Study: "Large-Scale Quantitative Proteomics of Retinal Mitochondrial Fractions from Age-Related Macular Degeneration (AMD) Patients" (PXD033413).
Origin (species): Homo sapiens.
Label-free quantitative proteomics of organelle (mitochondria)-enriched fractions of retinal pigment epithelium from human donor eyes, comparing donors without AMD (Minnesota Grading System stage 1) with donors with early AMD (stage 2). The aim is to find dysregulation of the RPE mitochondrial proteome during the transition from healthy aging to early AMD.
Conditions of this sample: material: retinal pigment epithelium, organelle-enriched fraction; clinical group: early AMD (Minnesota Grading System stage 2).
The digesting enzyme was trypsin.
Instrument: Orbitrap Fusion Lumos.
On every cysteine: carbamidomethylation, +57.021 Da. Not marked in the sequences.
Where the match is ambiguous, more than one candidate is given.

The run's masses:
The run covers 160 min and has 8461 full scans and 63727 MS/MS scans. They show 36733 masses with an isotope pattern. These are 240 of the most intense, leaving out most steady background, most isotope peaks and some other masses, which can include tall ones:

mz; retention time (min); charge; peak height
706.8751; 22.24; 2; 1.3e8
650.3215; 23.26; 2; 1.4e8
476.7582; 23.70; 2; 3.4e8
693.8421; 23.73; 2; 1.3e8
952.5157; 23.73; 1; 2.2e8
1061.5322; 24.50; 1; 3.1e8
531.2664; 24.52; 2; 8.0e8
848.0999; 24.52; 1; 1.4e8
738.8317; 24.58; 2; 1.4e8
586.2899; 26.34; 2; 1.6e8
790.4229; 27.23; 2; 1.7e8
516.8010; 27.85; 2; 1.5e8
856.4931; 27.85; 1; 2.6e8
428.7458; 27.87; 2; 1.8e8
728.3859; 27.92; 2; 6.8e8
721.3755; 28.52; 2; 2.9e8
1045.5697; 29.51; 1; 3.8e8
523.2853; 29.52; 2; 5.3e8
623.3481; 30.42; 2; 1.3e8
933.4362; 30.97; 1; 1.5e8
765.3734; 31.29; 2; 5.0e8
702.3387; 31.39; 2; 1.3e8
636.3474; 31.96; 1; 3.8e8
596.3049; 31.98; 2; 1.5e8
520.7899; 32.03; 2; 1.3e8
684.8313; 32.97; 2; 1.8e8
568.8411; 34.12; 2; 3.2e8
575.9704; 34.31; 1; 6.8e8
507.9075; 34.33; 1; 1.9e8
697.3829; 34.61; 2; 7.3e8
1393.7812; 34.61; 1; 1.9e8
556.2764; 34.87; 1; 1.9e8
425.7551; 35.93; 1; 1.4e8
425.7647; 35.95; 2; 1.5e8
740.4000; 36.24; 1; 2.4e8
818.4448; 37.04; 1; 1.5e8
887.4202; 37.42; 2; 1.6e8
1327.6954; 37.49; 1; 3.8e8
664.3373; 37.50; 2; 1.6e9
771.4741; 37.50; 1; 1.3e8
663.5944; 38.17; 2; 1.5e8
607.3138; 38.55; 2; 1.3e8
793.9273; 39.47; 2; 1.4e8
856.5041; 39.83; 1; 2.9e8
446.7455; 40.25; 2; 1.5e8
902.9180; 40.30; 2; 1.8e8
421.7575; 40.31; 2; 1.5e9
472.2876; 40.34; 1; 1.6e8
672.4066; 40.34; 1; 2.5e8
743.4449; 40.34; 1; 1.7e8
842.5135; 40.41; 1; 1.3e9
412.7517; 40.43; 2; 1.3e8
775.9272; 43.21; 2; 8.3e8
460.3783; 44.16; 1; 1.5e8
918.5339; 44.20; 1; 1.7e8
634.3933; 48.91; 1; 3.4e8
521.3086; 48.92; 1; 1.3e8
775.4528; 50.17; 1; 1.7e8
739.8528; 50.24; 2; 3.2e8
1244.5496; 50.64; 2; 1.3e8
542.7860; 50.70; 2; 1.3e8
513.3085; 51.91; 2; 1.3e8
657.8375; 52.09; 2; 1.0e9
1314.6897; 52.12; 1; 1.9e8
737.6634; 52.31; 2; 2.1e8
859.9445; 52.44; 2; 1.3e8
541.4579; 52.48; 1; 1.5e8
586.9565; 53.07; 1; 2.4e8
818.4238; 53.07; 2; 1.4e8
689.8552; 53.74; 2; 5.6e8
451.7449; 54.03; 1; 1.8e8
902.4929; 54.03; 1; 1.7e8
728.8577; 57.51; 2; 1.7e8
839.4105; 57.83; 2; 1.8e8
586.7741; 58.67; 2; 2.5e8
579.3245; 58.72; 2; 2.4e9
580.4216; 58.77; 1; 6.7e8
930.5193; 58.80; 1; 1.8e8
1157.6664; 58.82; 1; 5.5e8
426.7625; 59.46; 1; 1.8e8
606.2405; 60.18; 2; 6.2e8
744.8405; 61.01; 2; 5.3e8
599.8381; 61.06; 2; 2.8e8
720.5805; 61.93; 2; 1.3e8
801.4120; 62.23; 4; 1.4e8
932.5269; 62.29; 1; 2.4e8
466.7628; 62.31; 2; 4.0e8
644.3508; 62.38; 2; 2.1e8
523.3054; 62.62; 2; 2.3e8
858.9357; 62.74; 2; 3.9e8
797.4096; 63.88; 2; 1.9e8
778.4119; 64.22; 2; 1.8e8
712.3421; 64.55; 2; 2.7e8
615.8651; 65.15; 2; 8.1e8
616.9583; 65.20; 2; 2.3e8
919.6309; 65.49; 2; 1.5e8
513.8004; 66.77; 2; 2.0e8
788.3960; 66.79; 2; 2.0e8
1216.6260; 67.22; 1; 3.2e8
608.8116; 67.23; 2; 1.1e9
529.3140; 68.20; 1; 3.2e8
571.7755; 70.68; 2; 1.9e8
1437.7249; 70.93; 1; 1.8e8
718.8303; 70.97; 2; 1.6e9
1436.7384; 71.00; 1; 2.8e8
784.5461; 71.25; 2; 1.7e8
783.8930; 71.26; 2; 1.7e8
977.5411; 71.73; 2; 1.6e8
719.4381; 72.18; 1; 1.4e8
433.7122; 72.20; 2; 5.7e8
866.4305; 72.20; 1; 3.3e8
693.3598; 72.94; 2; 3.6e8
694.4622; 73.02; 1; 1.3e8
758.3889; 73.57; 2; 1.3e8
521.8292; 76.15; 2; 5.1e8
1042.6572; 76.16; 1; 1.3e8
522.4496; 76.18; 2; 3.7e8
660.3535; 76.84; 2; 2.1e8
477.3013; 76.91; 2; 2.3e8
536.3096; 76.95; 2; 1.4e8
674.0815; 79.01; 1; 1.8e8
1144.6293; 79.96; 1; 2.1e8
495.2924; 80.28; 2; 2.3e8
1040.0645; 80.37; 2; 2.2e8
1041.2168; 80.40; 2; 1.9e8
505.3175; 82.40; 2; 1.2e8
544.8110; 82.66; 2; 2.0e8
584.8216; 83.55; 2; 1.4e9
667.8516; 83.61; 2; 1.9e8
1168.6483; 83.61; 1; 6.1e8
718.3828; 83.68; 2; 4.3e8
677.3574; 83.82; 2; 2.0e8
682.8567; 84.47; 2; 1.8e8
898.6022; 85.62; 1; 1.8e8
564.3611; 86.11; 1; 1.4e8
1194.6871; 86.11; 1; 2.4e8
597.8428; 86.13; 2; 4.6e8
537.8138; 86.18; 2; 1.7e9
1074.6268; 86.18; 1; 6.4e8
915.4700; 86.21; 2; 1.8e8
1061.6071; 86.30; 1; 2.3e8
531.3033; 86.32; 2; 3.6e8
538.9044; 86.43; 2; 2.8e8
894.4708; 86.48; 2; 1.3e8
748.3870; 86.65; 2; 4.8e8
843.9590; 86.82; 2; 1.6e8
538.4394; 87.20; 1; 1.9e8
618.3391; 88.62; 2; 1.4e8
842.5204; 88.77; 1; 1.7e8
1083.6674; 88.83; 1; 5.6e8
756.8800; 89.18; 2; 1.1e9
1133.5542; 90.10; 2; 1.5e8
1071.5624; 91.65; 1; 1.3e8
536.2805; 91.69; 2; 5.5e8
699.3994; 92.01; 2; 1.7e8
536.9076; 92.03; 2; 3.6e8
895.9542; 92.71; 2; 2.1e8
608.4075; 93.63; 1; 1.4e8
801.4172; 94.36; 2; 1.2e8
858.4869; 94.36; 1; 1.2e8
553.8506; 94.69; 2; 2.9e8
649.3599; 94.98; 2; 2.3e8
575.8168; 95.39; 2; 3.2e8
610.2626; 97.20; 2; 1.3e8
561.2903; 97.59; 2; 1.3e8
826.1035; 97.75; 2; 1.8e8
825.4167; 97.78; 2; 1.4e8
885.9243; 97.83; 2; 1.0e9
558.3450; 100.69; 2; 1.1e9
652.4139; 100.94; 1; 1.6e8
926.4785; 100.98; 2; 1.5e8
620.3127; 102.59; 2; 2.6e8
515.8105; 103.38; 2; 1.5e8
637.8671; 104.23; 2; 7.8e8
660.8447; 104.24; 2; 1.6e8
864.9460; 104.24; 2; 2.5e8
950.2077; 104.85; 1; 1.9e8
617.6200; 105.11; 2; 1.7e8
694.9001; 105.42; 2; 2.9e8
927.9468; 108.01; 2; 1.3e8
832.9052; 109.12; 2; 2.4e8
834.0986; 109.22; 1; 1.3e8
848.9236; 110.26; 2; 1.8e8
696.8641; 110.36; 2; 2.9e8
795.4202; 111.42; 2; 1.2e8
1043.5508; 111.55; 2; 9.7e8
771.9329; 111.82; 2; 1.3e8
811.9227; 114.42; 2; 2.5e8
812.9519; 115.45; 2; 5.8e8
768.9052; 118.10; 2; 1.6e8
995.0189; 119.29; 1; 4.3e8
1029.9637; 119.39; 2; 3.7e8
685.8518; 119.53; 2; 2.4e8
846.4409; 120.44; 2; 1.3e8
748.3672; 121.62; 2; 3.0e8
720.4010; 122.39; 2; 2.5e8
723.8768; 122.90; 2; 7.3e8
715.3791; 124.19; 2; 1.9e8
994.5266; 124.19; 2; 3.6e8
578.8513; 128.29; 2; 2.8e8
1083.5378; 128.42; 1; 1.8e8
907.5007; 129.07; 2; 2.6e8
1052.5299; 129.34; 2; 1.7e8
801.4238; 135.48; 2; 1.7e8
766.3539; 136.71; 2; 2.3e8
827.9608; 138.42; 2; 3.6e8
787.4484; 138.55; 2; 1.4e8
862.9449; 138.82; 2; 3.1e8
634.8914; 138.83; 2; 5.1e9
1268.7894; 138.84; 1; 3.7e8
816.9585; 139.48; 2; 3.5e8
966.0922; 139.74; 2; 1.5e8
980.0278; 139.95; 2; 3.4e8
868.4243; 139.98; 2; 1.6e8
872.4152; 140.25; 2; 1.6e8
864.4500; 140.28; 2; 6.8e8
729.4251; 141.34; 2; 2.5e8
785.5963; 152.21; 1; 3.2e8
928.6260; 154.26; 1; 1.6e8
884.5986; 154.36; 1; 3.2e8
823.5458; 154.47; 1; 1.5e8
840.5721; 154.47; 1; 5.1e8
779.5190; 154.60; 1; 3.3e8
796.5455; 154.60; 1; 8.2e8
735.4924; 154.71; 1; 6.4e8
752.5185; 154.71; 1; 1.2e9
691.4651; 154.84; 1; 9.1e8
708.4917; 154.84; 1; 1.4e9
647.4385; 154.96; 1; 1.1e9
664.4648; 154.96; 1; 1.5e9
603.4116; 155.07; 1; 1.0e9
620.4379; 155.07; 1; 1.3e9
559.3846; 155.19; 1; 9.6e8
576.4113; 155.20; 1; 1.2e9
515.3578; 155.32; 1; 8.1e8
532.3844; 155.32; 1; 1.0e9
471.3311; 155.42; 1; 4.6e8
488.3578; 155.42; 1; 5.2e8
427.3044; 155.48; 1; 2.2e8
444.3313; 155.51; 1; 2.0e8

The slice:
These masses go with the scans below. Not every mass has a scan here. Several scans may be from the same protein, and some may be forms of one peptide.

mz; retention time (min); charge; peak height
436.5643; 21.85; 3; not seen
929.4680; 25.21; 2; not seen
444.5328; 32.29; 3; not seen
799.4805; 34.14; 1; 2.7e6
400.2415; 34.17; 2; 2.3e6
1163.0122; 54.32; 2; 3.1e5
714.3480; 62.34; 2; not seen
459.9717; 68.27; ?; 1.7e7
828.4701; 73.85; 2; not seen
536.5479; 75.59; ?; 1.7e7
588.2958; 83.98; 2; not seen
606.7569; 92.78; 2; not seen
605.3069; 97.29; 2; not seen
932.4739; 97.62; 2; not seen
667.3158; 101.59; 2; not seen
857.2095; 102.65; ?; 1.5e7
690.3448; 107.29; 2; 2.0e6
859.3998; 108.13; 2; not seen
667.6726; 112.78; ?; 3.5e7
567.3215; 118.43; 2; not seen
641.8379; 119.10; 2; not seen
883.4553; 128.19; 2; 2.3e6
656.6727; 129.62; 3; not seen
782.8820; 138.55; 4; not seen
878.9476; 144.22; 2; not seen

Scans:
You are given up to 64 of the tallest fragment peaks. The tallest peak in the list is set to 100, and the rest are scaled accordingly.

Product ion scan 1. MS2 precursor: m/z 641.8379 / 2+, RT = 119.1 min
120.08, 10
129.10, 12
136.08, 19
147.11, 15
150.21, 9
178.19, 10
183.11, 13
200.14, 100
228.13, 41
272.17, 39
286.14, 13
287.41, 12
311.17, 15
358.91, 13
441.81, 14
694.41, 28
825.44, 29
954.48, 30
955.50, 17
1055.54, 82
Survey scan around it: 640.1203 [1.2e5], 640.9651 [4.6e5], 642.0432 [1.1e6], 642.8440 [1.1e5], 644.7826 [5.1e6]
Rank 1: NLTEMAYSLLK
Match confidence: near certain
Next best: none found
Protein: ELMO domain-containing protein 2 (ELMOD2, Q8IZ81)
Assigned peaks: {"y(1)-H2O": 129.10, "imm. Y": 136.08, "y(1)": 147.11, "a(2)": 200.14, "b(2)": 228.13, "b(3)-H2O": 311.17, "y(6)": 694.41, "y(7)": 825.44, "y(8)": 954.48, "y(9)": 1055.54}

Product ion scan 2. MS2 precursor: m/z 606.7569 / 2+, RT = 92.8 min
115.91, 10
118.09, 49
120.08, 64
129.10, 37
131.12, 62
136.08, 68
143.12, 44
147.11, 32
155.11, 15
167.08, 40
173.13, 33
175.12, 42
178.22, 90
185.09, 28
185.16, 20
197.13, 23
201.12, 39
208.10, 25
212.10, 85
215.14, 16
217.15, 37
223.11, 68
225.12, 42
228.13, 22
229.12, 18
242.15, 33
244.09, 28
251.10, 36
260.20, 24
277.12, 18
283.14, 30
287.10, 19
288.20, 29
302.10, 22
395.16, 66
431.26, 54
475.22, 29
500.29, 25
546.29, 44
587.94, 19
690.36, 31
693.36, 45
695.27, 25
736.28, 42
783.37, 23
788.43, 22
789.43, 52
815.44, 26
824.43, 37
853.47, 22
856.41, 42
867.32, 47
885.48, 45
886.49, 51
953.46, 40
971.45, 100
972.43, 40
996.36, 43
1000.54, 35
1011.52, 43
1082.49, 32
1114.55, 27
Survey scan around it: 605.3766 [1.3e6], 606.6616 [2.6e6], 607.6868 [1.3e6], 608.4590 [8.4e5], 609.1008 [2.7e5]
Rank 1: ADDPSSYMEVV
Match confidence: likely
Next best: none found
Protein: Clathrin heavy chain 1 (CLTC, Q00610), if the peptide is right
Assigned peaks: {"y(1)": 118.09, "imm. Y": 136.08, "y(2)": 217.15, "b(3)": 302.10, "b(7)": 736.28, "b(8)": 867.32, "b(9)": 996.36}

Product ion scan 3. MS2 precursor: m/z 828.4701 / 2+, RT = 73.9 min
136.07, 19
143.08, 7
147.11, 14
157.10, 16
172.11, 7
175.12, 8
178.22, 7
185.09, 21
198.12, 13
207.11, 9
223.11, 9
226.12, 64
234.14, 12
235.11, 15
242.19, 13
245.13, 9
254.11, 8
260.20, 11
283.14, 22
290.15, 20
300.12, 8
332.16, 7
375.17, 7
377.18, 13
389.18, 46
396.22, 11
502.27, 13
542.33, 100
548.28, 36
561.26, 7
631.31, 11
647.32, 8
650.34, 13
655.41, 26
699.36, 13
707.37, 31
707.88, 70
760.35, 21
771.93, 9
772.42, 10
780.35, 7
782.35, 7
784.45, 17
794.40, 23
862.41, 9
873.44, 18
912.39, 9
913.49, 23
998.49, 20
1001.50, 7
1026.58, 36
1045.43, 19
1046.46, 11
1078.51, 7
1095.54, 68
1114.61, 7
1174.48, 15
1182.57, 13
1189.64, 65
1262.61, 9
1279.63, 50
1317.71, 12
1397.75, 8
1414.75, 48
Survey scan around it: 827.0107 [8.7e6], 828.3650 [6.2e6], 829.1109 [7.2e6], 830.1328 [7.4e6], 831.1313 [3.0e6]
Rank 1: LKPQYLEELPGQLK
Match confidence: near certain
Next best: none found
Protein: Glutathione S-transferase Mu 3 (GSTM3, P21266)
Assigned peaks: {"imm. Y": 136.07, "y(1)": 147.11, "b(2)": 242.19, "y(2)": 260.20, "internal PGQ": 283.14, "internal PQY": 389.18, "internal LPGQ": 396.22, "internal PQYL": 502.27, "y(5)": 542.33, "internal PQYLE": 631.31, "y(11)-H2O²⁺": 650.34, "y(6)": 655.41, "y(12)-NH3²⁺": 699.36, "y(12)²⁺": 707.88, "internal PQYLEE": 760.35, "y(13)²⁺": 771.93, "y(7)": 784.45, "y(8)": 913.49, "y(9)": 1026.58, "b(9)": 1114.61, "y(10)": 1189.64, "y(11)": 1317.71, "y(12)": 1414.75}

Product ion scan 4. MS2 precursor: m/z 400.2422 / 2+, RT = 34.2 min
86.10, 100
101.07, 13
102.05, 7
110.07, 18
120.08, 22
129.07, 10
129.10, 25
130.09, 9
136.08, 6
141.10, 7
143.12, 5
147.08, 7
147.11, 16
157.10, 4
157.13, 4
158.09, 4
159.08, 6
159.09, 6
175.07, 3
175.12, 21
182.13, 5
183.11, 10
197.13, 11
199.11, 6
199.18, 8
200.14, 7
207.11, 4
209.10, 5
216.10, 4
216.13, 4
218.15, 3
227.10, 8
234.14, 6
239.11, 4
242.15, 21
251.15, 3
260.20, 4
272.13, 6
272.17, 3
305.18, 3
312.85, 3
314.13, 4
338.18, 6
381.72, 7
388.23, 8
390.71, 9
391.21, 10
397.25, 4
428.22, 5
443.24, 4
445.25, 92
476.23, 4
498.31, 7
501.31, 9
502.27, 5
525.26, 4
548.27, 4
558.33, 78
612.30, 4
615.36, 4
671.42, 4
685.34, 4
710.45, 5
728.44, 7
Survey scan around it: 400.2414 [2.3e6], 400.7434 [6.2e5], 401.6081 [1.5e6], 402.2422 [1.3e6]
Rank 1: AGIIGVNR
Match confidence: near certain
Next best: none found
Protein: Clathrin heavy chain 1 (CLTC, Q00610)
Assigned peaks: {"imm. L/I": 86.10, "a(2)": 101.07, "b(2)": 129.07, "internal GV-CO": 129.10, "internal GV": 157.10, "y(1)-NH3": 158.09, "y(1)": 175.12, "b(3)": 242.15, "y(2)-NH3": 272.13, "y(3)": 388.23, "y(4)-NH3": 428.22, "y(4)": 445.25, "y(5)": 558.33, "y(6)": 671.42, "y(7)": 728.44}

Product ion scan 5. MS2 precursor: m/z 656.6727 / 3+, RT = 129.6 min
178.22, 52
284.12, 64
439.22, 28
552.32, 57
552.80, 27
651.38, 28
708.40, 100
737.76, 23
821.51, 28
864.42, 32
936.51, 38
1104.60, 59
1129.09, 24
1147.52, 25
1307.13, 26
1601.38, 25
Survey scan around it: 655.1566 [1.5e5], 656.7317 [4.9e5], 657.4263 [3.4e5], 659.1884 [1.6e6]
Rank 1: IGSSGFDSIPADLGVIYTR
Match confidence: very likely
Next best: none found
Protein: Saccharopine dehydrogenase-like oxidoreductase (SCCPDH, Q8NBX0)
Assigned peaks: {"internal PAD": 284.12, "y(3)": 439.22, "y(4)": 552.32, "y(10)²⁺": 552.80, "y(5)": 651.38, "y(6)": 708.40, "b(9)": 864.42, "y(8)": 936.51, "y(10)": 1104.60, "b(12)": 1147.52}

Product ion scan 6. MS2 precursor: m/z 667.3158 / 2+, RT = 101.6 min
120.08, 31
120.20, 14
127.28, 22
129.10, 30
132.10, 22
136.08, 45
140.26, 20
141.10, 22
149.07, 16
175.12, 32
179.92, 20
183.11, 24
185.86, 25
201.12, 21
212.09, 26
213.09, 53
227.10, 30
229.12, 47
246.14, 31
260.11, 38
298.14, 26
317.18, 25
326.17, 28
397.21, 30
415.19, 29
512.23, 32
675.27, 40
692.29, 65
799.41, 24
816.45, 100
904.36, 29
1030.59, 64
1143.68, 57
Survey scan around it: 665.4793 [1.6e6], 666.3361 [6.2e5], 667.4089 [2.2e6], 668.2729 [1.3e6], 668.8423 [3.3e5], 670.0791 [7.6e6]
Rank 1: LDNYDAPDIANI
Match confidence: near certain
Next best: none found
Protein: Clathrin heavy chain 1 (CLTC, Q00610)
Assigned peaks: {"y(1)": 132.10, "imm. Y": 136.08, "a(2)": 201.12, "b(2)": 229.12, "y(2)": 246.14, "y(3)": 317.18, "internal PDI": 326.17, "b(6)-NH3": 675.27, "b(6)": 692.29, "b(8)": 904.36}

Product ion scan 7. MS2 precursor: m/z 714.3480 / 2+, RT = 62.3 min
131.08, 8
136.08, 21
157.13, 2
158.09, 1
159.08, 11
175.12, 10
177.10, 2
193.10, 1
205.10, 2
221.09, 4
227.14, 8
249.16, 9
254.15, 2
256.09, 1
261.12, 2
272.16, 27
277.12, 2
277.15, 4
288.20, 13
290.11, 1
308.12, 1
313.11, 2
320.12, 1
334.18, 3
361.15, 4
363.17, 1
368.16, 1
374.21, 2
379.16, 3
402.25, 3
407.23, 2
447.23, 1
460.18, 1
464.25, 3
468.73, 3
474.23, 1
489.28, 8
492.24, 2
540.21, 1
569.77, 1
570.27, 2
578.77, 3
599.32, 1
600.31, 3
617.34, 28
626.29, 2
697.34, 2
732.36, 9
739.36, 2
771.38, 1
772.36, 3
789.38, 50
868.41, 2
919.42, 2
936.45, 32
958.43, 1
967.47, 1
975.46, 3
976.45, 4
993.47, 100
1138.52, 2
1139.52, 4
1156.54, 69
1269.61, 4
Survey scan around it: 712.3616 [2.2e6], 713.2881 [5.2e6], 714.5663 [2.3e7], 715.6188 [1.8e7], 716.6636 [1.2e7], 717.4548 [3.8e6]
Rank 1: SAIYGFGDQSNLR
Match confidence: near certain
Next best: none found
Protein: Saccharopine dehydrogenase-like oxidoreductase (SCCPDH, Q8NBX0)
Assigned peaks: {"a(2)": 131.08, "imm. Y": 136.08, "y(1)-NH3": 158.09, "b(2)": 159.08, "y(1)": 175.12, "internal GF-CO": 177.10, "internal YG-CO": 193.10, "internal GF": 205.10, "internal YG": 221.09, "internal IY-CO": 249.16, "b(3)-H2O": 254.15, "b(3)": 272.16, "internal IY": 277.15, "y(2)": 288.20, "internal FGD": 320.12, "internal IYG": 334.18, "internal YGF": 368.16, "y(3)": 402.25, "a(5)": 464.25, "y(8)²⁺": 468.73, "b(5)-H2O": 474.23, "y(4)": 489.28, "b(5)": 492.24, "y(10)-H2O²⁺": 569.77, "y(10)-H2O²⁺ 13C": 570.27, "y(10)²⁺": 578.77, "y(5)-H2O": 599.32, "y(5)-NH3": 600.31, "y(5)": 617.34, "y(6)": 732.36, "y(7)-H2O": 771.38, "y(7)-NH3": 772.36, "y(7)": 789.38, "y(8)-NH3": 919.42, "y(8)": 936.45, "y(9)-H2O": 975.46, "y(9)-NH3": 976.45, "y(9)": 993.47, "y(10)-H2O": 1138.52, "y(10)-NH3": 1139.52, "y(10)": 1156.54, "y(11)": 1269.61}

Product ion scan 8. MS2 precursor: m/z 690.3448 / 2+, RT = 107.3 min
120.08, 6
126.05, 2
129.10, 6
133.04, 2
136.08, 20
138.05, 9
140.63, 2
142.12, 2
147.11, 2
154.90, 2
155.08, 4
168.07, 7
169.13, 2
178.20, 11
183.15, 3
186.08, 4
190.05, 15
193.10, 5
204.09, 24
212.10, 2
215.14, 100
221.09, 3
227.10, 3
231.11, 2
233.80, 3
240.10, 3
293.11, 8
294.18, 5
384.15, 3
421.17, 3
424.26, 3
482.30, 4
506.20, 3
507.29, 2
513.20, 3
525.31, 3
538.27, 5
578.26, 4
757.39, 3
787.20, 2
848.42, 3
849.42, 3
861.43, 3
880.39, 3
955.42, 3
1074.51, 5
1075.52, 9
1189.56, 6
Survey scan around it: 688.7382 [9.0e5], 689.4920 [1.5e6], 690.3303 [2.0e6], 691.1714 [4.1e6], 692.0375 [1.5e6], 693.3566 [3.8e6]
Rank 1: GYYEQTGVGPLPV
Match confidence: near certain
Next best: none found
Protein: UDP-glucose:glycoprotein glucosyltransferase 1 (UGGT1, Q9NYU2)
Assigned peaks: {"imm. Y": 136.08, "internal GP": 155.08, "a(2)": 193.10, "y(2)": 215.14, "b(2)": 221.09, "internal YE": 293.11, "b(3)": 384.15, "internal YEQ": 421.17, "y(5)": 482.30, "b(4)": 513.20, "b(8)-H2O": 880.39, "b(9)": 955.42}

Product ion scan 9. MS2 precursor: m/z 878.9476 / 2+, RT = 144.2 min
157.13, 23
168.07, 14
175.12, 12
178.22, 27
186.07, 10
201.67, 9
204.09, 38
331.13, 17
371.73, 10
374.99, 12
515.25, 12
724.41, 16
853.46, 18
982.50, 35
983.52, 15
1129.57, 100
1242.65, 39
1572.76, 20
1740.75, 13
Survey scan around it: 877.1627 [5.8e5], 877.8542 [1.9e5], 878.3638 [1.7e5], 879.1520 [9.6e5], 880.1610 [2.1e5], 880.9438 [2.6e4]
Rank 1: AISNELFEEAFAIFR
Match confidence: near certain
Next best: none found
Protein: Clathrin heavy chain 1 (CLTC, Q00610)
Assigned peaks: {"a(2)": 157.13, "y(1)": 175.12, "internal SNE": 331.13, "b(5)": 515.25, "y(6)": 724.41, "y(7)": 853.46, "y(8)": 982.50, "y(9)": 1129.57, "y(10)": 1242.65, "y(13)": 1572.76}

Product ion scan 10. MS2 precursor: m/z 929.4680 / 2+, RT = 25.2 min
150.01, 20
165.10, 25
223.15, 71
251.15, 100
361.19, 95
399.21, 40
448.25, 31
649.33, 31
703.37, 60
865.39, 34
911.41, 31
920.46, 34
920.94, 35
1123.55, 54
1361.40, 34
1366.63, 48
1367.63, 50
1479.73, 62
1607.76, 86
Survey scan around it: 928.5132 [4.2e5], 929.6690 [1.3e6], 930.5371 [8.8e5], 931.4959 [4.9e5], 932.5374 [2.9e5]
Rank 1: HLQLNETSTANHIHSR
Match confidence: very likely
Next best: none found
Protein: Transmembrane protein 41A (TMEM41A, Q96HV5)
Assigned peaks: {"a(2)": 223.15, "b(2)": 251.15, "b(3)-H2O": 361.19, "y(3)": 399.21, "parent-H2O²⁺": 920.46, "parent-NH3²⁺": 920.94, "y(10)": 1123.55, "y(12)": 1366.63, "y(12) 13C": 1367.63, "y(13)": 1479.73, "y(14)": 1607.76}

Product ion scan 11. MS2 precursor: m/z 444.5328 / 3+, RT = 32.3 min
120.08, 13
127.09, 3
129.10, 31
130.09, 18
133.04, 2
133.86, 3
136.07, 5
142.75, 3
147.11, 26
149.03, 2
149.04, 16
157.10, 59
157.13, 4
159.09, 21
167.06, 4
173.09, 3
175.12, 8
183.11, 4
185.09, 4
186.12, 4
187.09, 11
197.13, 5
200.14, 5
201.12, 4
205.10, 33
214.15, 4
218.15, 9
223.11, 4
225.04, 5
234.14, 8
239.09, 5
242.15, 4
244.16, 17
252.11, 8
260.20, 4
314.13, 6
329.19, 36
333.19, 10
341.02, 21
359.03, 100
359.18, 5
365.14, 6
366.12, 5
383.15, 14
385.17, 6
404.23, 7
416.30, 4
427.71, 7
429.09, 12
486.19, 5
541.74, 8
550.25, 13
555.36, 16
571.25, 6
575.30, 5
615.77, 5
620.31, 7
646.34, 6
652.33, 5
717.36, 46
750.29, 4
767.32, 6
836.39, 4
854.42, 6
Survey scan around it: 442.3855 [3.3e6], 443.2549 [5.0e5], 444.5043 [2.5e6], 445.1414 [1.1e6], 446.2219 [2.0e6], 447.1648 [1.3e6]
Rank 1: TMMNHPTDAWK
Match confidence: near certain
Next best: none found
Protein: Clathrin heavy chain 1 (CLTC, Q00610)
Assigned peaks: {"y(1)-H2O": 129.10, "y(1)-NH3": 130.09, "y(1)": 147.11, "imm. W": 159.09, "a(2)": 205.10, "internal PTD": 314.13, "y(2)": 333.19, "y(6)²⁺": 359.18, "internal MNH": 383.15, "internal PTDA": 385.17, "y(3)": 404.23, "y(7)²⁺": 427.71, "y(9)-NH3²⁺": 541.74, "y(9)²⁺": 550.25, "internal PTDAW": 571.25, "y(10)²⁺": 615.77, "y(5)": 620.31, "y(6)": 717.36, "y(7)-H2O": 836.39, "y(7)": 854.42}

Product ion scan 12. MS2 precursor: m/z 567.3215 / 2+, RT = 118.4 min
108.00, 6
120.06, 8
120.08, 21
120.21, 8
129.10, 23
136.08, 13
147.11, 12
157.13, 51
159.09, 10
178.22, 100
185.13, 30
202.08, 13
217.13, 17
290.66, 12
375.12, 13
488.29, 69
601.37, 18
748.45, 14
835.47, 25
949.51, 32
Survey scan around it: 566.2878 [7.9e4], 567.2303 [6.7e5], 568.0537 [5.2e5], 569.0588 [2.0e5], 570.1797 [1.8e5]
Rank 1: ALNSFLPMLK
Match confidence: near certain
Next best: none found
Protein: Ventricular zone-expressed PH domain-containing protein homolog 1 (VEPH1, Q14D04)
Assigned peaks: {"imm. F": 120.08, "y(1)-H2O": 129.10, "y(1)": 147.11, "a(2)": 157.13, "b(2)": 185.13, "internal NS": 202.08, "y(4)": 488.29, "y(5)": 601.37, "y(6)": 748.45, "y(7)": 835.47, "y(8)": 949.51}

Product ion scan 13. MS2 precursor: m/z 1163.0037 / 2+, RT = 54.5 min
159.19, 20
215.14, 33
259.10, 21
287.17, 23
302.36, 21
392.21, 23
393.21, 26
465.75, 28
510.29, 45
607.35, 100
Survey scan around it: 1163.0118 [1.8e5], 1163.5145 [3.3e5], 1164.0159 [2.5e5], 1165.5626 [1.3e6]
Rank 1: KWENEEEEEEEEQPPPTPV
Match confidence: toss-up
Next best: none found
Protein: Voltage-gated hydrogen channel 1 (HVCN1, Q96D96), if the peptide is right
Assigned peaks: {"y(2)": 215.14, "internal PPPT": 393.21, "y(5)": 510.29, "y(6)": 607.35}

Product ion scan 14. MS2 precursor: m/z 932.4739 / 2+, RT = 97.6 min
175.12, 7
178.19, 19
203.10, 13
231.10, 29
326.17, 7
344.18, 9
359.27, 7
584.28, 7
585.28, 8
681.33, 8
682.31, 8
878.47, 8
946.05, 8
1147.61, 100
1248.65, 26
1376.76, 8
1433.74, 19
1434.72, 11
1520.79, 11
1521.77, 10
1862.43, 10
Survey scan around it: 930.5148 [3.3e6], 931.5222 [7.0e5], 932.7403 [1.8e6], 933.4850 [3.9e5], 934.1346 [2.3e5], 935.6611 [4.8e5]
Rank 1: TELSGQTPATSELNFLR
Match confidence: very likely
Next best: none found
Protein: FERM domain-containing protein 5 (FRMD5, Q7Z6J6)
Assigned peaks: {"y(1)": 175.12, "a(2)": 203.10, "b(2)": 231.10, "b(3)-H2O": 326.17, "b(3)": 344.18, "y(7)": 878.47, "y(10)": 1147.61, "y(11)": 1248.65, "y(13)": 1433.74, "y(14)": 1520.79}

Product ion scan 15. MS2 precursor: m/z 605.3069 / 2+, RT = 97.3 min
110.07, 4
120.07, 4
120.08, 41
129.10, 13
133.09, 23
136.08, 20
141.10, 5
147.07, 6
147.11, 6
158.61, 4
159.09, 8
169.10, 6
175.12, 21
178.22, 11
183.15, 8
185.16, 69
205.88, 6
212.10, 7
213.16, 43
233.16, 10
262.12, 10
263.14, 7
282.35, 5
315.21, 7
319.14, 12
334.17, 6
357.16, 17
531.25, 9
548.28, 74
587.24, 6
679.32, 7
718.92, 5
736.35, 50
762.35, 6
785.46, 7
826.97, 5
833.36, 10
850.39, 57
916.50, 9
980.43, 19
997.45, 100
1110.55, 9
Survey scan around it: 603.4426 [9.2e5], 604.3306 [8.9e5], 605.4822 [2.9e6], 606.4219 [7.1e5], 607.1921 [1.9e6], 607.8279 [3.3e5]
Rank 1: VLFNGMPFER
Match confidence: near certain
Next best: none found
Protein: UDP-glucose:glycoprotein glucosyltransferase 1 (UGGT1, Q9NYU2)
Assigned peaks: {"imm. F": 120.08, "y(1)": 175.12, "a(2)": 185.16, "b(2)": 213.16, "internal FN": 262.12, "internal FNG": 319.14, "y(4)-NH3": 531.25, "y(4)": 548.28, "y(5)": 679.32, "y(6)": 736.35, "y(7)-NH3": 833.36, "y(7)": 850.39, "y(8)-NH3": 980.43, "y(8)": 997.45, "y(9)": 1110.55}

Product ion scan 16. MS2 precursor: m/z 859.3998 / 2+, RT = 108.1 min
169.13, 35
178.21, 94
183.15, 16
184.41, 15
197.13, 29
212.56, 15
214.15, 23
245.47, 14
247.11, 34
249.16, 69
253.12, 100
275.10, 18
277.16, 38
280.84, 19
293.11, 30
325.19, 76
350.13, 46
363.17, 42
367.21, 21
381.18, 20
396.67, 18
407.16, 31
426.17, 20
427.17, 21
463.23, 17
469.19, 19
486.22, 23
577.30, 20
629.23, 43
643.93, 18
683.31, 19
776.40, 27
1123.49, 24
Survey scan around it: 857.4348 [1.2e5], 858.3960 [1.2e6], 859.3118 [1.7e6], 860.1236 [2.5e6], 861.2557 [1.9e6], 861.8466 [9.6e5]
Rank 1: YLYENLEESPVQYA
Match confidence: very likely
Next best: none found
Protein: Saccharopine dehydrogenase-like oxidoreductase (SCCPDH, Q8NBX0)
Assigned peaks: {"a(2)": 249.16, "y(2)": 253.12, "b(2)": 277.16, "internal PVQ": 325.19, "y(3)-H2O": 363.17, "y(3)": 381.18, "internal YEN": 407.16, "internal ENLE": 486.22, "y(5)": 577.30, "b(5)": 683.31, "b(9)-H2O": 1123.49}

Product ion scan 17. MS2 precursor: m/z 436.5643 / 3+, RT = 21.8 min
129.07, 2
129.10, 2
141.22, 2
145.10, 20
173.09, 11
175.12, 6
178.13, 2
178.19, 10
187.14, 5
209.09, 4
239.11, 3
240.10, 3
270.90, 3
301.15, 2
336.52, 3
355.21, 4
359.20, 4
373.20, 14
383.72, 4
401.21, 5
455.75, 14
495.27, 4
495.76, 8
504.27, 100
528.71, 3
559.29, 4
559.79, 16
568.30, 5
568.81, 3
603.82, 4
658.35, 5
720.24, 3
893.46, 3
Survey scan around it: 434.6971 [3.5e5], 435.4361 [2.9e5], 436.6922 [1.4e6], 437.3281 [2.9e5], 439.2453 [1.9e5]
Rank 1: TAQPGSGPPRPSR
Match confidence: near certain
Next best: none found
Protein: Monocarboxylate transporter 4 (SLC16A3, O15427)
Assigned peaks: {"a(2)": 145.10, "b(2)": 173.09, "y(1)": 175.12, "b(3)": 301.15, "y(10)³⁺": 336.52, "y(6)²⁺": 355.21, "y(3)": 359.20, "y(7)²⁺": 383.72, "y(9)²⁺": 455.75, "y(10)-H2O²⁺": 495.27, "y(10)-NH3²⁺": 495.76, "y(10)²⁺": 504.27, "y(11)-H2O²⁺": 559.29, "y(11)-NH3²⁺": 559.79, "y(11)²⁺": 568.30, "y(12)²⁺": 603.82, "y(9)-NH3": 893.46}

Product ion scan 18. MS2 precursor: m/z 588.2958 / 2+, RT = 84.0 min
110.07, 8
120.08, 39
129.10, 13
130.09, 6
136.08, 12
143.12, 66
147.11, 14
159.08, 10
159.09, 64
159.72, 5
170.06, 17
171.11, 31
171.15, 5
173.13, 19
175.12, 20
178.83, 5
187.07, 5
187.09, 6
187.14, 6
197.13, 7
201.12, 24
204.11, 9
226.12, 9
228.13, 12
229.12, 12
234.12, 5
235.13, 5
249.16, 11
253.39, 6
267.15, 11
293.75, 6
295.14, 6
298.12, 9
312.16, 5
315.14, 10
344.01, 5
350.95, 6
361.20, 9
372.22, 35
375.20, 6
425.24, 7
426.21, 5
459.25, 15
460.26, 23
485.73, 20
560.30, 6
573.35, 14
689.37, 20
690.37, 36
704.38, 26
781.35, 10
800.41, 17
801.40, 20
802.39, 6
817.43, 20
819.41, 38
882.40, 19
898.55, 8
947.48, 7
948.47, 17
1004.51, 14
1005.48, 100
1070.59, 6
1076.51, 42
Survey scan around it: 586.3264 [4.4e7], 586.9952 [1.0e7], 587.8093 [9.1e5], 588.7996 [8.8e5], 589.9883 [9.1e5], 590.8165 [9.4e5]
Rank 1: VAGEDMLVWR
Match confidence: near certain
Next best: none found
Protein: LEM domain-containing protein 2 (LEMD2, Q8NC56)
Assigned peaks: {"a(2)": 143.12, "internal GE-CO": 159.08, "imm. W": 159.09, "b(2)": 171.11, "y(1)": 175.12, "internal GE": 187.07, "b(3)": 228.13, "y(2)": 361.20, "y(3)": 460.26, "y(4)": 573.35, "y(5)": 704.38, "y(6)-H2O": 801.40, "y(6)-NH3": 802.39, "y(6)": 819.41, "y(7)": 948.47, "y(8)": 1005.48, "y(9)": 1076.51}

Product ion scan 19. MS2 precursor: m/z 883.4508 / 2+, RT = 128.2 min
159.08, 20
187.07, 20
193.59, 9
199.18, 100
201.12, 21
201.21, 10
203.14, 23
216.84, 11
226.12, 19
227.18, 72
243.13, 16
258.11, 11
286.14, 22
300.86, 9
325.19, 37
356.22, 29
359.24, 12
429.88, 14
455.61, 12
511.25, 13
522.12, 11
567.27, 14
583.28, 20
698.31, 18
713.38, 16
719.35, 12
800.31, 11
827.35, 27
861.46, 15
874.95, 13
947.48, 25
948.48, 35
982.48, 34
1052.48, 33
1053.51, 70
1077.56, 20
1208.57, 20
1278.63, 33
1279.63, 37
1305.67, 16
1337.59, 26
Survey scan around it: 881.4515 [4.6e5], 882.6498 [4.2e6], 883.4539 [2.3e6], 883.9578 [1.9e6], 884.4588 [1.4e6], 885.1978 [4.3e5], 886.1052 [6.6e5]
Rank 1: LLEMNLMHAPQVADAI
Match confidence: very likely
Next best: none found
Protein: Clathrin heavy chain 1 (CLTC, Q00610)
Assigned peaks: {"internal AD-CO": 159.08, "internal AD": 187.07, "a(2)": 199.18, "y(2)": 203.14, "internal PQ": 226.12, "b(2)": 227.18, "internal LE": 243.13, "internal ADA": 258.11, "internal VAD": 286.14, "internal PQV": 325.19, "b(3)": 356.22, "internal PQVAD": 511.25, "b(10)-NH3²⁺": 567.27, "b(5)-H2O": 583.28, "y(7)": 713.38, "b(8)": 982.48, "b(9)": 1053.51, "b(11)": 1278.63, "y(12)": 1279.63}

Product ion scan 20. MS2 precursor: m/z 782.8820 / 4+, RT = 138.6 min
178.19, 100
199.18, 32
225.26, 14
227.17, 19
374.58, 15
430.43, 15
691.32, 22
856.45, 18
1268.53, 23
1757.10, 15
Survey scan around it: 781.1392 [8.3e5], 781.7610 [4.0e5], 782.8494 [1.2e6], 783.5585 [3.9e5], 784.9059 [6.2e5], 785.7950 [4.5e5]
Rank 1: LLEMNLMHAPQVADAILGNQMFTHYDR
Match confidence: toss-up
Next best: none found
Protein: Clathrin heavy chain 1 (CLTC, Q00610), if the peptide is right
Assigned peaks: {"a(2)": 199.18, "b(2)": 227.17, "y(5)": 691.32, "y(10)": 1268.53}

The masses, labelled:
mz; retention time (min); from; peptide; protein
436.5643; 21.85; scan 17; TAQPGSGPPRPSR; SLC16A3
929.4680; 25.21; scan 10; HLQLNETSTANHIHSR; TMEM41A
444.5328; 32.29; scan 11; TMMNHPTDAWK; CLTC
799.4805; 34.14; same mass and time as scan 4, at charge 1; AGIIGVNR; CLTC
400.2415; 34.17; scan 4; AGIIGVNR; CLTC
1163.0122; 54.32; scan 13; KWENEEEEEEEEQPPPTPV (uncertain); HVCN1, if the peptide is right
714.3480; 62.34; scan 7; SAIYGFGDQSNLR; SCCPDH
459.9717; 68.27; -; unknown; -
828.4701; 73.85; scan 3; LKPQYLEELPGQLK; GSTM3
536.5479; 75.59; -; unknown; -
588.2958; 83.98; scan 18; VAGEDMLVWR; LEMD2
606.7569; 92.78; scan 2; ADDPSSYMEVV (uncertain); CLTC, if the peptide is right
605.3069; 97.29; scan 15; VLFNGMPFER; UGGT1
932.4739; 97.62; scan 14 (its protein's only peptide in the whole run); TELSGQTPATSELNFLR; FRMD5 (rests on one peptide)
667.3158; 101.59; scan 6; LDNYDAPDIANI; CLTC
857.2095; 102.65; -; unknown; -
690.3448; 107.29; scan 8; GYYEQTGVGPLPV; UGGT1
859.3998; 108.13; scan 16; YLYENLEESPVQYA; SCCPDH
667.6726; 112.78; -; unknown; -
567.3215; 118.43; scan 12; ALNSFLPMLK; VEPH1
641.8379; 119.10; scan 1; NLTEMAYSLLK; ELMOD2
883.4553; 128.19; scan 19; LLEMNLMHAPQVADAI; CLTC
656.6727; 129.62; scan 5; IGSSGFDSIPADLGVIYTR; SCCPDH
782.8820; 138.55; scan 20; LLEMNLMHAPQVADAILGNQMFTHYDR (uncertain); CLTC, if the peptide is right
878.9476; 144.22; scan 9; AISNELFEEAFAIFR; CLTC

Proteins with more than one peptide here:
- Scans 4, 6, 9, 11 and 19: 5 peptides of Clathrin heavy chain 1 (CLTC, Q00610). These scans cover residues 313-320, 584-599, 1047-1073 and 1377-1387 of its 1675 residues. Scans 2 and 20 may belong here too.
- Scans 5, 7 and 16: 3 peptides of Saccharopine dehydrogenase-like oxidoreductase (SCCPDH, Q8NBX0). These scans cover residues 149-167, 199-211 and 262-275 of its 429 residues.
- Scans 8 and 15: 2 peptides of UDP-glucose:glycoprotein glucosyltransferase 1 (UGGT1, Q9NYU2). These scans cover residues 621-643 of its 1555 residues.